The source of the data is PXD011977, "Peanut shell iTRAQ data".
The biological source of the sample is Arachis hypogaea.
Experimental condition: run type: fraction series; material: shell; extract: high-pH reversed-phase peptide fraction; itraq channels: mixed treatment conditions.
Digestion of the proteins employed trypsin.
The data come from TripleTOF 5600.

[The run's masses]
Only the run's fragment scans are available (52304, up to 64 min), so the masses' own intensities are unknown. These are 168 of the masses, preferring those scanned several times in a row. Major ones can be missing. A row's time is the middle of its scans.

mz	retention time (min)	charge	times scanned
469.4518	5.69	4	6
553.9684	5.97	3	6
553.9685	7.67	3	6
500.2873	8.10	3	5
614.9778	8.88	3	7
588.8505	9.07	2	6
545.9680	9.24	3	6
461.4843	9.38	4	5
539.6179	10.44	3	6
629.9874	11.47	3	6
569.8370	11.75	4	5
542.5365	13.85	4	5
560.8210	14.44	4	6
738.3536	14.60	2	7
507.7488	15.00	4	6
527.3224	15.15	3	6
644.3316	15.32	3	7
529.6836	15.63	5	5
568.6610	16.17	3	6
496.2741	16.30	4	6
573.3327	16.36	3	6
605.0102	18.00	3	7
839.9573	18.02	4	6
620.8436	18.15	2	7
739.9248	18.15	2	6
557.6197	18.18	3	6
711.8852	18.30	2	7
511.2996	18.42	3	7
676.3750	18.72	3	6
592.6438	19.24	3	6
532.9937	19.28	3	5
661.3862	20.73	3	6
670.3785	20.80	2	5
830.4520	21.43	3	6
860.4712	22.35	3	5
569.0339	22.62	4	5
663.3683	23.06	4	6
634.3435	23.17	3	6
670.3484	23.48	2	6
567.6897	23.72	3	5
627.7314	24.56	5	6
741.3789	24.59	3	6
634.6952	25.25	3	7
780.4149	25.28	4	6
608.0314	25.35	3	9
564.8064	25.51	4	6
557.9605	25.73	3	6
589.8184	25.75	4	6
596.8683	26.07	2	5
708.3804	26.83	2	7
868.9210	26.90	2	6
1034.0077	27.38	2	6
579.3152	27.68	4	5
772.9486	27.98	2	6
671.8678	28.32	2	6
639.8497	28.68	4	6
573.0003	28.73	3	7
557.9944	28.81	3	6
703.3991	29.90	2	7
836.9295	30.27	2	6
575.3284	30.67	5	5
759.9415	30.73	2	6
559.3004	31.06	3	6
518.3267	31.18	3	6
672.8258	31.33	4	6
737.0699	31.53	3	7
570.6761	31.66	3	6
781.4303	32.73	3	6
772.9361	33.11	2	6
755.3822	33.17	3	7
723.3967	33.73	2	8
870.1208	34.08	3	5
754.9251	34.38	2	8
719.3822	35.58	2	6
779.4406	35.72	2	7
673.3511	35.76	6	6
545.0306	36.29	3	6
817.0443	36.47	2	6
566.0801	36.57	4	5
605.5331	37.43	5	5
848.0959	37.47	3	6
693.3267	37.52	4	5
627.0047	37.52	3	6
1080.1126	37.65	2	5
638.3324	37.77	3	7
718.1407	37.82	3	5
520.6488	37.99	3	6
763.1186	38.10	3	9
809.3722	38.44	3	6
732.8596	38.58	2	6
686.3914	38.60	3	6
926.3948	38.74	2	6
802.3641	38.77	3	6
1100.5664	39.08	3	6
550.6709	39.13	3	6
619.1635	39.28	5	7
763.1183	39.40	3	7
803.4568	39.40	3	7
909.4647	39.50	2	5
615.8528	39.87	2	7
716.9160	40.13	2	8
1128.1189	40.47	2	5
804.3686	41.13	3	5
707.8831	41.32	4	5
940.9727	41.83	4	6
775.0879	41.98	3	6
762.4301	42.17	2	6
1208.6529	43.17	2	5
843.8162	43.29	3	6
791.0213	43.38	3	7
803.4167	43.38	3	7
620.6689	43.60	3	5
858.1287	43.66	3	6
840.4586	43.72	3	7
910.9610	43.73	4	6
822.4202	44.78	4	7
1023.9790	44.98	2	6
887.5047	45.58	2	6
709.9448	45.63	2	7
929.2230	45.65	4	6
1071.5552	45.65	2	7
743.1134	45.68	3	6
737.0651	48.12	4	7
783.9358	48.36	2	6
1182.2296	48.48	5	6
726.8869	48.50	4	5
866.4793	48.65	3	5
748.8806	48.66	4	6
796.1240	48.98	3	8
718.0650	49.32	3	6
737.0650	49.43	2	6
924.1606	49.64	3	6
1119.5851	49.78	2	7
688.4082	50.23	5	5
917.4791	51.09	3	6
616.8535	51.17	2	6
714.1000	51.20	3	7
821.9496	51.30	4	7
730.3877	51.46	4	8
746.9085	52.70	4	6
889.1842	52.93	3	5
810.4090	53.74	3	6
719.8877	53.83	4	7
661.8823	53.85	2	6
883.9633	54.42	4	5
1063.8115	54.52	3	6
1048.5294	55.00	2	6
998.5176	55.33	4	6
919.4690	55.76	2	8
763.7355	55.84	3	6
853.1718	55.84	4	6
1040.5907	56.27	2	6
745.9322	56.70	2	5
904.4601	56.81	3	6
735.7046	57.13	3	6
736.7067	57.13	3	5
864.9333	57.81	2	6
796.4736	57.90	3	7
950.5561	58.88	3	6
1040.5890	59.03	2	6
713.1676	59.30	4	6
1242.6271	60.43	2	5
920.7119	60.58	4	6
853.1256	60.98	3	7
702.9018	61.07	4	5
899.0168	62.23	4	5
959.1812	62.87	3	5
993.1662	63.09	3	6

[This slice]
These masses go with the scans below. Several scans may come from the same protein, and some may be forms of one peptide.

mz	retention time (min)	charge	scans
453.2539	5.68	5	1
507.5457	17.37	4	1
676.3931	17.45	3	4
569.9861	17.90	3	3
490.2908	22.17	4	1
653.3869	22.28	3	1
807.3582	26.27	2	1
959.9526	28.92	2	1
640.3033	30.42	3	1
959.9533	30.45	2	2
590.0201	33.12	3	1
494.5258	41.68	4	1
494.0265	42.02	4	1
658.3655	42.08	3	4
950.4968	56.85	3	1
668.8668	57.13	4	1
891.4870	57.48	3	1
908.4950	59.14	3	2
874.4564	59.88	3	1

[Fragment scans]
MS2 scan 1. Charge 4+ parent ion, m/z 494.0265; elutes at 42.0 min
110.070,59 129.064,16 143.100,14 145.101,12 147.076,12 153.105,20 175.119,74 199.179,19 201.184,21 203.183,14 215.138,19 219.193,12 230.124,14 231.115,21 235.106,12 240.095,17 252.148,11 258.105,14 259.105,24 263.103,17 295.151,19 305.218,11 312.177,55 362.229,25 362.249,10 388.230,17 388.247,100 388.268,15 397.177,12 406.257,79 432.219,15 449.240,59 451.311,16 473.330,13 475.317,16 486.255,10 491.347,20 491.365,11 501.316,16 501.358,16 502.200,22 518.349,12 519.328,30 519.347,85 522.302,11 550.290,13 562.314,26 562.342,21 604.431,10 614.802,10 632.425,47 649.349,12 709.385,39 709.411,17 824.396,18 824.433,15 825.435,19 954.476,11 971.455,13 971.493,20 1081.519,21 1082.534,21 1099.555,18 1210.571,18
Suggested sequence: (itraq8)-TLLLEQFDFLHHR
Posterior probability: 0.90
Alternative assignments: (itraq8)-TLLIEQFDFLHHR [0.10]
Assignments (top candidate): 175.12 -> y1 +R, 312.18 -> y2 +H, 449.24 -> y3 +H, 562.31 -> y4 +L, 709.39 -> y5 +F, 971.49 -> y7 +FD, 486.26 -> y7++, 1099.56 -> y8 +Q, 614.80 -> y9++ +E, 406.26 -> b1 +(itraq8)-T, 519.35 -> b2 +L, 632.43 -> b3 +L, 295.15 -> y2-NH3, 432.22 -> y3-NH3, 954.48 -> y7-NH3, 1081.52 -> y8-H2O, 1082.53 -> y8-NH3, 1210.57 -> y9-H2O, 491.35 -> a2, 604.43 -> a3, 263.10 -> int FD, 110.07 -> imm H

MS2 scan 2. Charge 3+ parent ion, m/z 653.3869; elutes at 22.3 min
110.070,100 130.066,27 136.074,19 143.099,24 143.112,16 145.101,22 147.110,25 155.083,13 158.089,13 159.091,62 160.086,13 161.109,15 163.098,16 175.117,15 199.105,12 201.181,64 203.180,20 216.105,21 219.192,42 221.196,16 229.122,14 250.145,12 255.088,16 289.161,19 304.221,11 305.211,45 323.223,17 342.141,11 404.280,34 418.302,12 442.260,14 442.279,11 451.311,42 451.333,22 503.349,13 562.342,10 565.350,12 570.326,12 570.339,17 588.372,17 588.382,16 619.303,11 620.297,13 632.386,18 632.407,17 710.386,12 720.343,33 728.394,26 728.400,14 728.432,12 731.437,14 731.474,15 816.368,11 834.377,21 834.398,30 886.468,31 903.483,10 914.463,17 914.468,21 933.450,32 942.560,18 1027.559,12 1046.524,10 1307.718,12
Suggested sequence: (itraq8)-VVEVLGDPTGVHK(itraq8)
Posterior probability: 0.99
Alternative assignments: none
Assignments: 451.31 -> y1 +K(itraq8), 588.38 -> y2 +H, 942.56 -> y6, 728.40 -> y11++, 404.28 -> b1 +(itraq8)-V, 503.35 -> b2 +V, 632.39 -> b3 +E, 731.47 -> b4 +V, 110.07 -> imm H, 305.21 -> cleaved tag

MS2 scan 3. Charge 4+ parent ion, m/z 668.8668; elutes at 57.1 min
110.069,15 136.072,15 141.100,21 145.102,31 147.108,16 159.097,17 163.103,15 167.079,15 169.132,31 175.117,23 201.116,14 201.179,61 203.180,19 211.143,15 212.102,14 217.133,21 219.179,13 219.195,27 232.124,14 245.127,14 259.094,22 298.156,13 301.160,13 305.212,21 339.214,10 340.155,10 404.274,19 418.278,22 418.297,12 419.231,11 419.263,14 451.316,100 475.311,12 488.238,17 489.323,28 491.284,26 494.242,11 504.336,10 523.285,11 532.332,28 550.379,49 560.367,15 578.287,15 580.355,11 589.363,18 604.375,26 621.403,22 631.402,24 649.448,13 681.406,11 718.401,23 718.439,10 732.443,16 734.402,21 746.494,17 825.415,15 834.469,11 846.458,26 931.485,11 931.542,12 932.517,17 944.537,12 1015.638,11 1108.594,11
Suggested sequence: (itraq8)-WIQQTFMGLVDSSEPVVK(itraq8)
Posterior probability: 0.90
Alternative assignments: none
Assignments: 451.32 -> y1 +K(itraq8), 550.38 -> y2 +V, 649.45 -> y3 +V, 746.49 -> y4 +P, 491.28 -> b1 +(itraq8)-W, 604.38 -> b2 +I, 732.44 -> b3 +Q, 1108.59 -> b6 +QTF

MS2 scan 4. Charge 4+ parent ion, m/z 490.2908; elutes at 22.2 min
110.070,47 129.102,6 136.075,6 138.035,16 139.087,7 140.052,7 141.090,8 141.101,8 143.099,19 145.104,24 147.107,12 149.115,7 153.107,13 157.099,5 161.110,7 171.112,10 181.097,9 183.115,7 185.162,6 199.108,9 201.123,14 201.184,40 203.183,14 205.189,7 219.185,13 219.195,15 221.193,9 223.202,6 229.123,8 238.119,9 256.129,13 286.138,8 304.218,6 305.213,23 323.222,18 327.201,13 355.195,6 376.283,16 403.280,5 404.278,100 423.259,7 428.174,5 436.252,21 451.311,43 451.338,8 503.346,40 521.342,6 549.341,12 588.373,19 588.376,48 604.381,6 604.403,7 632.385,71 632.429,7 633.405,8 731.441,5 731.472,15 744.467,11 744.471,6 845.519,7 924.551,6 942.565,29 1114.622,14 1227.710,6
The same neutral mass as scan 2, at another charge and at about the same time. The peaks in common include that scan's b1, b2, b3, b4, y1, y2 and y6.
Suggested sequence: (itraq8)-VVEVLGDPTGVHK(itraq8)
Posterior probability: 0.99
Alternative assignments: none
Assignments: 451.31 -> y1 +K(itraq8), 588.38 -> y2 +H, 744.47 -> y4 +GV, 845.52 -> y5 +T, 423.26 -> y5++, 942.57 -> y6 +P, 1114.62 -> y8 +GD, 1227.71 -> y9 +L, 404.28 -> b1 +(itraq8)-V, 503.35 -> b2 +V, 632.39 -> b3 +E, 731.47 -> b4 +V, 924.55 -> y6-H2O, 376.28 -> a1, 604.40 -> a3, 171.11 -> int LG, 181.10 -> int PT-H2O, 199.11 -> int PT, 238.12 -> int PTG-H2O, 256.13 -> int PTG, 286.14 -> int LGD, 355.20 -> int PTGV, 110.07 -> imm H, 305.21 -> cleaved tag

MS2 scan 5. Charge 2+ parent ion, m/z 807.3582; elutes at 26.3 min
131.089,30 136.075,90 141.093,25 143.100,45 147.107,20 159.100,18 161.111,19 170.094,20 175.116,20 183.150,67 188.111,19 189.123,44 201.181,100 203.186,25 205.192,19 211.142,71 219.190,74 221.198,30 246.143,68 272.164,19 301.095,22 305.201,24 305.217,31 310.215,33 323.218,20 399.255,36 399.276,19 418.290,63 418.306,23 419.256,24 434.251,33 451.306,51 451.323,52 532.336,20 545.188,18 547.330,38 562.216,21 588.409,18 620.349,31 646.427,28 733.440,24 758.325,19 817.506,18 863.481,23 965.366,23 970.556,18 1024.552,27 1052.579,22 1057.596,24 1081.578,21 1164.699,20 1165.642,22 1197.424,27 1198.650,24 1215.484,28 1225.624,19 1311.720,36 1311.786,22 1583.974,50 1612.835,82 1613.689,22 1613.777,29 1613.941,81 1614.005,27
Suggested sequence: NMC(cam)GVATC(cam)ASYPIVA
Posterior probability: 0.80
Alternative assignments: none
Assignments: 189.12 -> y2 +VA, 399.26 -> y4 +PI, 562.22 -> b5, 965.37 -> b9, 545.19 -> b5-NH3, 136.08 -> imm Y

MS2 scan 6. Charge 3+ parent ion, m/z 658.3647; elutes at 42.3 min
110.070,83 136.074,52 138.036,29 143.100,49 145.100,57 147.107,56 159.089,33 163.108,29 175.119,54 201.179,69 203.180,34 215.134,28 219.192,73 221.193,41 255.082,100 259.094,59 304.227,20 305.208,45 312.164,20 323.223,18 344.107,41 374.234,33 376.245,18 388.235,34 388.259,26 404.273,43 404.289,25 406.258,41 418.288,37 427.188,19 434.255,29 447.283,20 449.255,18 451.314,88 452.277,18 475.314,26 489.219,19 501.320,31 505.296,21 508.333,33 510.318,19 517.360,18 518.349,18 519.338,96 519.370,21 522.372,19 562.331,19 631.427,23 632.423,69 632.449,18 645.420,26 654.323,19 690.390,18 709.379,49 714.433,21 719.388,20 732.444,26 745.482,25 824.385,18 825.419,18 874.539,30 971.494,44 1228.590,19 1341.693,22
Same neutral mass as scan 1, in a different charge state and at about the same time. The peaks in common include scan 1's b1, b2, b3, y1, y5 and y7.
Suggested sequence: (itraq8)-TLLLEQFDFLHHR
Posterior probability: 0.90
Alternative assignments: (itraq8)-TLLIEQFDFLHHR [0.10]
Assignments (top candidate): 175.12 -> y1 +R, 562.33 -> y4 +LHH, 709.38 -> y5 +F, 971.49 -> y7 +FD, 1228.59 -> y9 +EQ, 1341.69 -> y10 +L, 406.26 -> b1 +(itraq8)-T, 519.34 -> b2 +L, 632.42 -> b3 +L, 874.54 -> b5 +LE, 110.07 -> imm H

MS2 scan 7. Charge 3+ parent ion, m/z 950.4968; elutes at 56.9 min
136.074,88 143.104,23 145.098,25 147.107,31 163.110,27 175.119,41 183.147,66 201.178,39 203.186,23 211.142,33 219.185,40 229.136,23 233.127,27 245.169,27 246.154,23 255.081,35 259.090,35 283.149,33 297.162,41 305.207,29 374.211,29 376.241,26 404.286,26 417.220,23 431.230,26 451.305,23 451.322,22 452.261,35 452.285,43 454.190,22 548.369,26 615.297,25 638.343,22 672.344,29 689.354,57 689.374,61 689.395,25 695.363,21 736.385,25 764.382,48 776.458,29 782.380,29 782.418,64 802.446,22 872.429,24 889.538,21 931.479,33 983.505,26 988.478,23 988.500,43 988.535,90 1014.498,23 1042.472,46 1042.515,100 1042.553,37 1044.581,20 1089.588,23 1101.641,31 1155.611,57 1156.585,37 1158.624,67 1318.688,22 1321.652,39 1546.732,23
Suggested sequence: (itraq8)-FQ(deam)GGSPYIYPLYGLGELPQAFAR
Posterior probability: 0.98
Alternative assignments: none
Assignments: 175.12 -> y1 +R, 246.15 -> y2 +A, 689.37 -> y6, 802.45 -> y7 +L, 988.54 -> y9 +GE, 1158.62 -> y11 +GL, 452.29 -> b1 +(itraq8)-F, 638.34 -> b3 +Q(deam)G, 695.36 -> b4 +G, 1042.52 -> b7 +SPY, 1155.61 -> b8 +I, 1318.69 -> b9 +Y, 672.34 -> y6-NH3, 764.38 -> b5-H2O, 431.23 -> int PLYG, 136.07 -> imm Y

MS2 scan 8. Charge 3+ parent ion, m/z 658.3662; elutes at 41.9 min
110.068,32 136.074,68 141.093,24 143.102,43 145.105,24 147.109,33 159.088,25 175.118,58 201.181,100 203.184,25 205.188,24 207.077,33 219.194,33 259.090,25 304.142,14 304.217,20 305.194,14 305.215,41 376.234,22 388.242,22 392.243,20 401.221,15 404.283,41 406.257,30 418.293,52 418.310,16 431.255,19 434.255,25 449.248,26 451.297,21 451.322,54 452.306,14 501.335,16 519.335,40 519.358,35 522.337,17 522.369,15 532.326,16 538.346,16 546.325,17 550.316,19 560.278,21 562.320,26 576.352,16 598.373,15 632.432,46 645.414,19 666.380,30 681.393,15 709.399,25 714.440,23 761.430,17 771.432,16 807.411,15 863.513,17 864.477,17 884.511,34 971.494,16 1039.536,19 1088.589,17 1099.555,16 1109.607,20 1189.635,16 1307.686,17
Same neutral mass as scan 1, at another charge and at about the same time. Shared peaks include scan 1's b1, b2, b3, y1, y4, y5, y7 and y8.
Suggested sequence: (itraq8)-TLLLEQFDFLHHR
Posterior probability: 0.90
Alternative assignments: (itraq8)-TLLIEQFDFLHHR [0.10]
Assignments (top candidate): 175.12 -> y1 +R, 562.32 -> y4 +LHH, 709.40 -> y5 +F, 971.49 -> y7 +FD, 1099.56 -> y8 +Q, 406.26 -> b1 +(itraq8)-T, 519.34 -> b2 +L, 632.43 -> b3 +L, 501.34 -> b2-H2O, 305.22 -> cleaved tag

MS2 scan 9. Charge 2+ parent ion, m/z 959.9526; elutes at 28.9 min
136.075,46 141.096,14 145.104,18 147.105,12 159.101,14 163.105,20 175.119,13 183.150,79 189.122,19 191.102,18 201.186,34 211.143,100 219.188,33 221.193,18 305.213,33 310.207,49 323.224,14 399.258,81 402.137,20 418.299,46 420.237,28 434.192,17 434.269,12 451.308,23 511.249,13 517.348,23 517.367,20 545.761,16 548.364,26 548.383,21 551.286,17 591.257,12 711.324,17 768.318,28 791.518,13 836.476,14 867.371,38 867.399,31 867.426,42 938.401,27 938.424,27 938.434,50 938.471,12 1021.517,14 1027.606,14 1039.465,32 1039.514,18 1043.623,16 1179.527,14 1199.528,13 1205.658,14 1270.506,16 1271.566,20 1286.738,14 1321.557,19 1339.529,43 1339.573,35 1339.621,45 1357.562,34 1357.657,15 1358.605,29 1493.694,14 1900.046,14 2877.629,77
Suggested sequence: (itraq8)-N(deam)MC(cam)GVATC(cam)ASYPIVA
Posterior probability: 0.99
Alternative assignments: none
Assignments: 189.12 -> y2 +VA, 399.26 -> y4 +PI, 420.24 -> b1 +(itraq8)-N(deam), 551.29 -> b2 +M, 711.32 -> b3 +C(cam), 768.32 -> b4 +G, 867.40 -> b5 +V, 938.43 -> b6 +A, 1039.47 -> b7 +T, 1199.53 -> b8 +C(cam), 1357.56 -> b10 +AS, 1339.57 -> b10-H2O, 136.08 -> imm Y, 305.21 -> cleaved tag

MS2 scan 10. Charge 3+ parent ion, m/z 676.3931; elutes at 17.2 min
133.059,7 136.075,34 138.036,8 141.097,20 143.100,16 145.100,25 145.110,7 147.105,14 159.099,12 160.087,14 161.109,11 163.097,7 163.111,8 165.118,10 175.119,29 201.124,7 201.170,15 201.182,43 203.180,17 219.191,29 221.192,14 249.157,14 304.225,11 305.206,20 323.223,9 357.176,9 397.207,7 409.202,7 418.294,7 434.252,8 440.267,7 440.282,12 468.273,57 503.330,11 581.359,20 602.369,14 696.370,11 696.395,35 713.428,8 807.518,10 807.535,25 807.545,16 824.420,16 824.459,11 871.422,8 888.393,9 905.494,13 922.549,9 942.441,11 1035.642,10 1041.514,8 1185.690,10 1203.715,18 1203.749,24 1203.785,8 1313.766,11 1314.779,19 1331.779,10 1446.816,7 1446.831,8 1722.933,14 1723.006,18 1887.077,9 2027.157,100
Suggested sequence: (itraq8)-YLDQPALDTVK(itraq8)R
Posterior probability: 0.99
Alternative assignments: none
Assignments: 175.12 -> y1 +R, 807.54 -> y4 +TVK(itraq8), 922.55 -> y5 +D, 1035.64 -> y6 +L, 1203.75 -> y8 +PA, 602.37 -> y8++, 1331.78 -> y9 +Q, 1446.82 -> y10 +D, 468.27 -> b1 +(itraq8)-Y, 581.36 -> b2 +L, 696.40 -> b3 +D, 1313.77 -> y9-H2O, 1314.78 -> y9-NH3, 440.28 -> a1, 2027.16 -> precursor, 357.18 -> int LDQ, 397.21 -> int PALD, 136.08 -> imm Y

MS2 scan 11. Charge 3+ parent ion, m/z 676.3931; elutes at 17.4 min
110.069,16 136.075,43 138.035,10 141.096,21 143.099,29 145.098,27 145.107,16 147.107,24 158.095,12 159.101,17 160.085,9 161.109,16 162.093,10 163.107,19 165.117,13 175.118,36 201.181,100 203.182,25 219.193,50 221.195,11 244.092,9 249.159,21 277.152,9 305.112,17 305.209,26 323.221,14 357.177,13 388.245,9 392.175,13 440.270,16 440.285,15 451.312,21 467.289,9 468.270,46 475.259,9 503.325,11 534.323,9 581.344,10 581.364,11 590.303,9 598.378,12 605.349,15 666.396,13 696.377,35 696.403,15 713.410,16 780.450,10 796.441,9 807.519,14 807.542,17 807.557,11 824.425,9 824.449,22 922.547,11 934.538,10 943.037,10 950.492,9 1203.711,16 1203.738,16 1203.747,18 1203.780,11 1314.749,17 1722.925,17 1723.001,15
The same precursor as scan 10 and at about the same time. Recurring here: that scan's b1, b2, y1, y4, y5 and y8.
Suggested sequence: (itraq8)-YLDQPALDTVK(itraq8)R
Posterior probability: 0.99
Alternative assignments: none
Assignments: 175.12 -> y1 +R, 807.54 -> y4 +TVK(itraq8), 922.55 -> y5 +D, 1203.74 -> y8 +PAL, 666.40 -> y9++ +Q, 780.45 -> y11++ +LD, 468.27 -> b1 +(itraq8)-Y, 581.36 -> b2 +L, 696.38 -> b3 +D, 824.45 -> b4 +Q, 158.10 -> y1-NH3, 1314.75 -> y9-NH3, 440.29 -> a1, 796.44 -> a4, 357.18 -> int LDQ, 136.08 -> imm Y, 305.21 -> cleaved tag

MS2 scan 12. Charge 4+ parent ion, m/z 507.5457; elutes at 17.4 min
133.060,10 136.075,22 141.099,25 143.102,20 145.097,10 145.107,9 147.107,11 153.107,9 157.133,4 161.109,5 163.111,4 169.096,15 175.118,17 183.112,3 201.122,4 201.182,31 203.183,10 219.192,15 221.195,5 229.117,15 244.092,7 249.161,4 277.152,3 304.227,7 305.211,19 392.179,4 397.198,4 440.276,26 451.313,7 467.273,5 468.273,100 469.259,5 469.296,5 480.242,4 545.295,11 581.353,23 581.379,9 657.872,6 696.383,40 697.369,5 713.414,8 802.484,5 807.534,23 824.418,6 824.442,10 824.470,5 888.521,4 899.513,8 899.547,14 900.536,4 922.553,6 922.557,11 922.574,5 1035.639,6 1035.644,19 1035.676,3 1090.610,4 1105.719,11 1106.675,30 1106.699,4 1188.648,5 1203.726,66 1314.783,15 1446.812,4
Same neutral mass as scan 10, at another charge and at about the same time. The peaks in common include scan 10's b2, b3, y1, y4, y5, y6, y8 and y10.
Suggested sequence: (itraq8)-YLDQPALDTVK(itraq8)R
Posterior probability: 0.99
Alternative assignments: none
Assignments: 175.12 -> y1 +R, 807.53 -> y4 +TVK(itraq8), 922.56 -> y5 +D, 1035.64 -> y6 +L, 1106.68 -> y7 +A, 1203.73 -> y8 +P, 1446.81 -> y10 +DQ, 468.27 -> b1 +(itraq8)-Y, 581.35 -> b2 +L, 696.38 -> b3 +D, 824.44 -> b4 +Q, 440.28 -> a1, 169.10 -> int PA, 183.11 -> int TV-H2O, 201.12 -> int TV, 229.12 -> int LD, 244.09 -> int DQ, 136.08 -> imm Y, 305.21 -> cleaved tag

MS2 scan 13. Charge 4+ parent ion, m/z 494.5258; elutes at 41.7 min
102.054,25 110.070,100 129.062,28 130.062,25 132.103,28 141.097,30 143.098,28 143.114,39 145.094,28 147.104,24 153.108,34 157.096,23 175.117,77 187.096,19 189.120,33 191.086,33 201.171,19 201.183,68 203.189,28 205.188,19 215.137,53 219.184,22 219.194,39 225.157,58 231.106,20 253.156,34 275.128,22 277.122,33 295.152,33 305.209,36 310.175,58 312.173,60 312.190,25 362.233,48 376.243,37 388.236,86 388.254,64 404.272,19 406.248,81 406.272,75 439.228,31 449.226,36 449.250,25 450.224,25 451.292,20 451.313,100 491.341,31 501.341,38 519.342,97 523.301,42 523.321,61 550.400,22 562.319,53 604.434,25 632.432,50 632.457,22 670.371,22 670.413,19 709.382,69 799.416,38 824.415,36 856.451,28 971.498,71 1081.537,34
Suggested sequence: (itraq8)-TLLLEQFDFLHHR as its M+2 isotope
Posterior probability: 0.85
Alternative assignments: (itraq8)-TLLLEQ(deam)FDFLHHR as its M+1 isotope [0.10]
Assignments (top candidate): 175.12 -> y1 +R, 312.17 -> y2 +H, 562.32 -> y4 +LH, 709.38 -> y5 +F, 824.42 -> y6 +D, 971.50 -> y7 +F, 519.34 -> b2 +(itraq8)-TL, 632.43 -> b3 +L, 295.15 -> y2-NH3, 1081.54 -> y8-H2O, 501.34 -> b2-H2O, 491.34 -> a2, 604.43 -> a3, 102.05 -> imm E, 110.07 -> imm H, 305.21 -> cleaved tag

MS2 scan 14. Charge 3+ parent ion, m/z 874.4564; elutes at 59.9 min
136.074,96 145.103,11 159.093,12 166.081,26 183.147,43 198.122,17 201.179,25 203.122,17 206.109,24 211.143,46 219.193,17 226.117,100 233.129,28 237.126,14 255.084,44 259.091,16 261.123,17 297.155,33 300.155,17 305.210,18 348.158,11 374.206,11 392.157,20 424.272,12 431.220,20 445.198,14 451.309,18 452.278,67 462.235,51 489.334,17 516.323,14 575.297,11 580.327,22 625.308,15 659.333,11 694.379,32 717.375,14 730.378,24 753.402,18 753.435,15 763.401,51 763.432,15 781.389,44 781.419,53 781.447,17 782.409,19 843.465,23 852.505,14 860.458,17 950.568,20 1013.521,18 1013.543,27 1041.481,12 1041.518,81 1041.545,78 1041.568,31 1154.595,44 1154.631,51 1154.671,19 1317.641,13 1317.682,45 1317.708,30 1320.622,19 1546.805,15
Suggested sequence: (itraq8)-FQGGSPYIYPLYGLGELPQAF
Posterior probability: 0.90
Alternative assignments: none
Assignments: 237.13 -> y2 +AF, 462.24 -> y4 +PQ, 452.28 -> b1 +(itraq8)-F, 694.38 -> b4 +QGG, 781.42 -> b5 +S, 1041.52 -> b7 +PY, 1154.63 -> b8 +I, 1317.68 -> b9 +Y, 348.16 -> y3-NH3, 763.40 -> b5-H2O, 860.46 -> b6-H2O, 1013.54 -> a7, 297.16 -> int PQA, 300.16 -> int LGE, 374.21 -> int PYI, 136.07 -> imm Y

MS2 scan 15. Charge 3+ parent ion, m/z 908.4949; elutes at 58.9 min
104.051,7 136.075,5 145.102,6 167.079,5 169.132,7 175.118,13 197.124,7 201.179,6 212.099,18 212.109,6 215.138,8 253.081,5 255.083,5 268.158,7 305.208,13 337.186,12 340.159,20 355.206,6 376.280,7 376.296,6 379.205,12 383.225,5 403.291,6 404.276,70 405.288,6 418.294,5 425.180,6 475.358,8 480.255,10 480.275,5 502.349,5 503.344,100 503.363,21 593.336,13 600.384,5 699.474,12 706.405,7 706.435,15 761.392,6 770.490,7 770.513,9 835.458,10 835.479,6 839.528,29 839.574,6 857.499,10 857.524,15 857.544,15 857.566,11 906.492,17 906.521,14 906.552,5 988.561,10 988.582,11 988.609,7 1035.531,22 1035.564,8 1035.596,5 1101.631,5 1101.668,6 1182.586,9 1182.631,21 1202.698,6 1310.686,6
Suggested sequence: (itraq8)-VVPVASMLTPNQFEAELLTGFR
Posterior probability: 0.99
Alternative assignments: none
Assignments: 175.12 -> y1 +R, 379.21 -> y3 +GF, 480.26 -> y4 +T, 593.34 -> y5 +L, 706.44 -> y6 +L, 835.46 -> y7 +E, 906.49 -> y8 +A, 1035.53 -> y9 +E, 1182.63 -> y10 +F, 1310.69 -> y11 +Q, 761.39 -> y13++ +PN, 404.28 -> b1 +(itraq8)-V, 503.34 -> b2 +V, 699.47 -> b4 +PV, 770.51 -> b5 +A, 857.54 -> b6 +S, 988.58 -> b7 +M, 1101.67 -> b8 +L, 1202.70 -> b9 +T, 839.53 -> b6-H2O, 376.28 -> a1, 475.36 -> a2, 215.14 -> int LT, 340.16 -> int PNQ, 104.05 -> imm M

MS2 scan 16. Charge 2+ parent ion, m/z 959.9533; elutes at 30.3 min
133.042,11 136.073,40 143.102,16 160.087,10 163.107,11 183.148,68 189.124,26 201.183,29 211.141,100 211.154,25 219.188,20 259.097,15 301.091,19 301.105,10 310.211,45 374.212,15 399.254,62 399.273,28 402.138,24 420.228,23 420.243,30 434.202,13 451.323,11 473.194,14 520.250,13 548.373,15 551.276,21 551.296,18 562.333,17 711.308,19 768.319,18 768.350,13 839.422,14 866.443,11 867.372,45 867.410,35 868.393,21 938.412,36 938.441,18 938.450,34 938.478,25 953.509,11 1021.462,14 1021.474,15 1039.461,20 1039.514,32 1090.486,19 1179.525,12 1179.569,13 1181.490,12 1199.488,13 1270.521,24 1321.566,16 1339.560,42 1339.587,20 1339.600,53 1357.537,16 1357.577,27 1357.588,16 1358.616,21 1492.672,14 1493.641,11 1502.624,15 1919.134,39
Same precursor as scan 9. Shared peaks include that scan's b2, b3, b4, b5, b6, b10, y2 and y4.
Suggested sequence: (itraq8)-N(deam)MC(cam)GVATC(cam)ASYPIVA
Posterior probability: 0.99
Alternative assignments: none
Assignments: 189.12 -> y2 +VA, 399.25 -> y4 +PI, 562.33 -> y5 +Y, 420.24 -> b1 +(itraq8)-N(deam), 551.28 -> b2 +M, 711.31 -> b3 +C(cam), 768.32 -> b4 +G, 867.41 -> b5 +V, 938.44 -> b6 +A, 1357.59 -> b10, 1021.47 -> b7-H2O, 1181.49 -> b8-H2O, 1339.59 -> b10-H2O, 1502.62 -> b11-H2O, 310.21 -> int PIV, 133.04 -> imm C(cam), 136.07 -> imm Y

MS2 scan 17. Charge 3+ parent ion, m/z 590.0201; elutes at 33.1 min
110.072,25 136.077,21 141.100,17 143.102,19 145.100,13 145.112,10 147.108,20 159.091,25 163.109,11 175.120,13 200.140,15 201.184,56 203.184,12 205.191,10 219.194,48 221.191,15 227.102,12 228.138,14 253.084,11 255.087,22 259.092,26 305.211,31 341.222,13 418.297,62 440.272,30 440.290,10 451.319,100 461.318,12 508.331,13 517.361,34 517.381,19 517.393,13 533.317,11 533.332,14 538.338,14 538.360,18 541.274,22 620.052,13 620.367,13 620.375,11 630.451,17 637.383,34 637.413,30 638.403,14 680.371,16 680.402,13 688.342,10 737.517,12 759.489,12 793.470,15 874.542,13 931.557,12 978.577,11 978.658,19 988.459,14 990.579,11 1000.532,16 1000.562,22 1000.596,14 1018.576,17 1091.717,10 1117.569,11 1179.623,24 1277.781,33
Suggested sequence: (itraq8)-LVLEDGSIWK(itraq8)
Posterior probability: 0.99
Alternative assignments: none
Assignments: 451.32 -> y1 +K(itraq8), 418.30 -> b1 +(itraq8)-L, 517.36 -> b2 +V, 630.45 -> b3 +L, 759.49 -> b4 +E, 1018.58 -> b7 +DGS, 620.38 -> y2-NH3, 1000.56 -> b7-H2O, 990.58 -> a7, 159.09 -> imm W, 305.21 -> cleaved tag

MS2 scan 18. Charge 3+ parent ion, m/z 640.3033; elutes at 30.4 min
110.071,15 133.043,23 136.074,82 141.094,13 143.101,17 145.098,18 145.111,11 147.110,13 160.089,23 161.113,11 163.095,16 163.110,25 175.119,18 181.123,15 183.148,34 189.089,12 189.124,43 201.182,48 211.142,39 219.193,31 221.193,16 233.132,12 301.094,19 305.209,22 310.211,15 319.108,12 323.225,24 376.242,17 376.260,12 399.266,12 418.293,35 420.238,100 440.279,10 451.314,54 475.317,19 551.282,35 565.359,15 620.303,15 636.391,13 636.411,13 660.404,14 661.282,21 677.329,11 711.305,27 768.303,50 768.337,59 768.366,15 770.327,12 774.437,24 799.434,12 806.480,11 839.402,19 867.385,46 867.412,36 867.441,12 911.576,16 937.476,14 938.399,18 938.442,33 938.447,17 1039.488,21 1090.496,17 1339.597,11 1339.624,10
Same neutral mass as scan 9, in a different charge state. Shared peaks include scan 9's b1, b2, b5, b6, b7, y2 and y4.
Suggested sequence: (itraq8)-N(deam)MC(cam)GVATC(cam)ASYPIVA
Posterior probability: 0.99
Alternative assignments: none
Assignments: 189.12 -> y2 +VA, 399.27 -> y4 +PI, 420.24 -> b1 +(itraq8)-N(deam), 551.28 -> b2 +M, 711.31 -> b3 +C(cam), 768.34 -> b4 +G, 867.41 -> b5 +V, 938.44 -> b6 +A, 1039.49 -> b7 +T, 1339.60 -> b10-H2O, 310.21 -> int PIV, 319.11 -> int C(cam)AS, 133.04 -> imm C(cam), 136.07 -> imm Y

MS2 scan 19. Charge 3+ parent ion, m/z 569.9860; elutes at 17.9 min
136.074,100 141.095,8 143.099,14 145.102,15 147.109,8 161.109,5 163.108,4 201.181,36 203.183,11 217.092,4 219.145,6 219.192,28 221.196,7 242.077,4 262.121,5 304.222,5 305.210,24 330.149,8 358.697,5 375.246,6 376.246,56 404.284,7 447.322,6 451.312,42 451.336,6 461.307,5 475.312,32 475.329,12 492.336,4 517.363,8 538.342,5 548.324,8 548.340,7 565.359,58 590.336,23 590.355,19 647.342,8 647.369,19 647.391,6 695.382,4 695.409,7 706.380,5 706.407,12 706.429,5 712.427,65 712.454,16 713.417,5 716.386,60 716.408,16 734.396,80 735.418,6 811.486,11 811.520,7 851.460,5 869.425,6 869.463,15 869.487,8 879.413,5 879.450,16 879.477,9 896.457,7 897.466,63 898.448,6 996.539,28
Suggested sequence: (itraq8)-AVDGSYVFNK(itraq8)
Posterior probability: 0.99
Alternative assignments: none
Assignments: 451.31 -> y1 +K(itraq8), 565.36 -> y2 +N, 712.43 -> y3 +F, 811.49 -> y4 +V, 376.25 -> b1 +(itraq8)-A, 475.31 -> b2 +V, 590.34 -> b3 +D, 647.37 -> b4 +G, 734.40 -> b5 +S, 897.47 -> b6 +Y, 996.54 -> b7 +V, 548.34 -> y2-NH3, 695.41 -> y3-NH3, 716.39 -> b5-H2O, 879.45 -> b6-H2O, 447.32 -> a2, 869.46 -> a6, 136.07 -> imm Y, 305.21 -> cleaved tag

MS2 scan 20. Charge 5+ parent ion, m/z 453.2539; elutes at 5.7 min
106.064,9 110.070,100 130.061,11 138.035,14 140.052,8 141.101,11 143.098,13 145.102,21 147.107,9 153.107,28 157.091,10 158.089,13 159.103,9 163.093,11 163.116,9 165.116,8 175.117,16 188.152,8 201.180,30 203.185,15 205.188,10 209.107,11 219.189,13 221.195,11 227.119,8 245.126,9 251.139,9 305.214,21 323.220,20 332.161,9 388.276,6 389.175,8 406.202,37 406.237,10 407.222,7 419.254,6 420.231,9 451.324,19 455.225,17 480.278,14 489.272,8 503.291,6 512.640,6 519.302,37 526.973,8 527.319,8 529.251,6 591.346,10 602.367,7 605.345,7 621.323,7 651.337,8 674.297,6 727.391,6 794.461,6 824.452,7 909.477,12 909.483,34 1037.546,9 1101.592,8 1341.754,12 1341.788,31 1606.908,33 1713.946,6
Suggested sequence: (itraq8)-FRGEDK(itraq8)PPAHLGSSR
Posterior probability: 0.99
Alternative assignments: none
Assignments: 175.12 -> y1 +R, 406.20 -> y4 +GSS, 519.30 -> y5 +L, 727.39 -> y7 +AH, 824.45 -> y8 +P, 794.46 -> b4, 909.48 -> b5 +D, 1341.79 -> b6 +K(itraq8), 480.28 -> b7+++ +P, 512.64 -> b8+++ +P, 1606.91 -> b9 +A, 245.13 -> y2-NH3, 332.16 -> y3-NH3, 389.18 -> y4-NH3, 251.14 -> y5-H2O++, 591.35 -> b2-NH3, 110.07 -> imm H, 305.21 -> cleaved tag

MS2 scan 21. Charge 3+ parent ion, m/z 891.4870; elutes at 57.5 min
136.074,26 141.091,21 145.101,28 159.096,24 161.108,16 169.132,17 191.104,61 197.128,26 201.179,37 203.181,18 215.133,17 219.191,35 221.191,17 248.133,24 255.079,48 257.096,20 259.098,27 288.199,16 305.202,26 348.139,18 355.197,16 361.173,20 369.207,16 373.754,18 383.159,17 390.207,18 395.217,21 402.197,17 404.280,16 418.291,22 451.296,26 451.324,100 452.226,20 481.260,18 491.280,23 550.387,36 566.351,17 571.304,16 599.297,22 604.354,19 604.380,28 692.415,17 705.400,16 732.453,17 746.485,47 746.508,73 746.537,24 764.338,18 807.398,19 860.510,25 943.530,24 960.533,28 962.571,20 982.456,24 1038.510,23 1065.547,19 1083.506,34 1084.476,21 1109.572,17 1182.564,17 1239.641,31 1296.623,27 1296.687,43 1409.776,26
Same neutral mass as scan 3, in a different charge state and at about the same time. Recurring here: scan 3's b2, y1, y2 and y4.
Suggested sequence: (itraq8)-WIQQTFMGLVDSSEPVVK(itraq8)
Posterior probability: 0.99
Alternative assignments: none
Assignments: 451.32 -> y1 +K(itraq8), 550.39 -> y2 +V, 746.51 -> y4 +PV, 373.75 -> y4++, 962.57 -> y6 +SE, 604.38 -> b2 +(itraq8)-WI, 860.51 -> b4 +QQ, 1239.64 -> b7 +TFM, 1296.69 -> b8 +G, 1409.78 -> b9 +L, 943.53 -> b5-H2O

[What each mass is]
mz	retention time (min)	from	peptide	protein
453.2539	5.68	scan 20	(itraq8)-FRGEDK(itraq8)PPAHLGSSR	Guanosine nucleotide diphosphate dissociation inhibitor (A0A445DN92)
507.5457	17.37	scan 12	(itraq8)-YLDQPALDTVK(itraq8)R	Guanosine nucleotide diphosphate dissociation inhibitor (A0A445DN92)
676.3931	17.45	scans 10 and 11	(itraq8)-YLDQPALDTVK(itraq8)R	Guanosine nucleotide diphosphate dissociation inhibitor (A0A445DN92)
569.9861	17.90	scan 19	(itraq8)-AVDGSYVFNK(itraq8)	Guanosine nucleotide diphosphate dissociation inhibitor (A0A445DN92)
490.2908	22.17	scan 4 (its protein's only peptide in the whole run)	(itraq8)-VVEVLGDPTGVHK(itraq8)	K Homology domain-containing protein (A0A445CP08) (rests on one peptide)
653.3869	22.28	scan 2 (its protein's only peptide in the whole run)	(itraq8)-VVEVLGDPTGVHK(itraq8)	K Homology domain-containing protein (A0A445CP08) (rests on one peptide)
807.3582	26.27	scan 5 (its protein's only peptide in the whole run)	NMC(cam)GVATC(cam)ASYPIVA (uncertain)	Thiol protease aleurain-like (A0A445DW87), if the peptide is right (rests on one peptide)
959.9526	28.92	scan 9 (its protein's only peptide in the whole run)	(itraq8)-N(deam)MC(cam)GVATC(cam)ASYPIVA	Thiol protease aleurain-like (A0A445DW87) (rests on one peptide)
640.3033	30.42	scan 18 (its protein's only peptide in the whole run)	(itraq8)-N(deam)MC(cam)GVATC(cam)ASYPIVA	Thiol protease aleurain-like (A0A445DW87) (rests on one peptide)
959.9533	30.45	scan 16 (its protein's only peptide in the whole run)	(itraq8)-N(deam)MC(cam)GVATC(cam)ASYPIVA	Thiol protease aleurain-like (A0A445DW87) (rests on one peptide)
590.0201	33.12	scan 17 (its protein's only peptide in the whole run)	(itraq8)-LVLEDGSIWK(itraq8)	carbamoyl-phosphate synthase (glutamine-hydrolyzing) (A0A444X1R7) (rests on one peptide)
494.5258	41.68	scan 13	(itraq8)-TLLLEQFDFLHHR as its M+2 isotope	FAD dependent oxidoreductase domain-containing protein (A0A444XYK1)
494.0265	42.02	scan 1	(itraq8)-TLLLEQFDFLHHR	FAD dependent oxidoreductase domain-containing protein (A0A444XYK1)
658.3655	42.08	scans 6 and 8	(itraq8)-TLLLEQFDFLHHR	FAD dependent oxidoreductase domain-containing protein (A0A444XYK1)
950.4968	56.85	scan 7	(itraq8)-FQ(deam)GGSPYIYPLYGLGELPQAFAR	Guanosine nucleotide diphosphate dissociation inhibitor (A0A445DN92)
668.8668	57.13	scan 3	(itraq8)-WIQQTFMGLVDSSEPVVK(itraq8)	FAD dependent oxidoreductase domain-containing protein (A0A444XYK1)
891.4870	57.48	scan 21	(itraq8)-WIQQTFMGLVDSSEPVVK(itraq8)	FAD dependent oxidoreductase domain-containing protein (A0A444XYK1)
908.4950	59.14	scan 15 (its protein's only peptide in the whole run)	(itraq8)-VVPVASMLTPNQFEAELLTGFR	pyridoxal kinase (A0A445CRE7) (rests on one peptide)
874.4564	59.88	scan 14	(itraq8)-FQGGSPYIYPLYGLGELPQAF	Guanosine nucleotide diphosphate dissociation inhibitor (A0A445DN92)

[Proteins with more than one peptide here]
- Scans 1, 3, 6, 8, 13 and 21: 2 peptides of FAD dependent oxidoreductase domain-containing protein (Ahy_B08g089678, A0A444XYK1). These scans cover residues 118-130 and 390-407 of its 482 residues.
- Scans 7, 10, 11, 12, 14, 19 and 20: 5 peptides of Guanosine nucleotide diphosphate dissociation inhibitor (Ahy_A03g010704, A0A445DN92). These scans cover residues 68-82, 116-125, 209-220 and 231-253 of its 463 residues.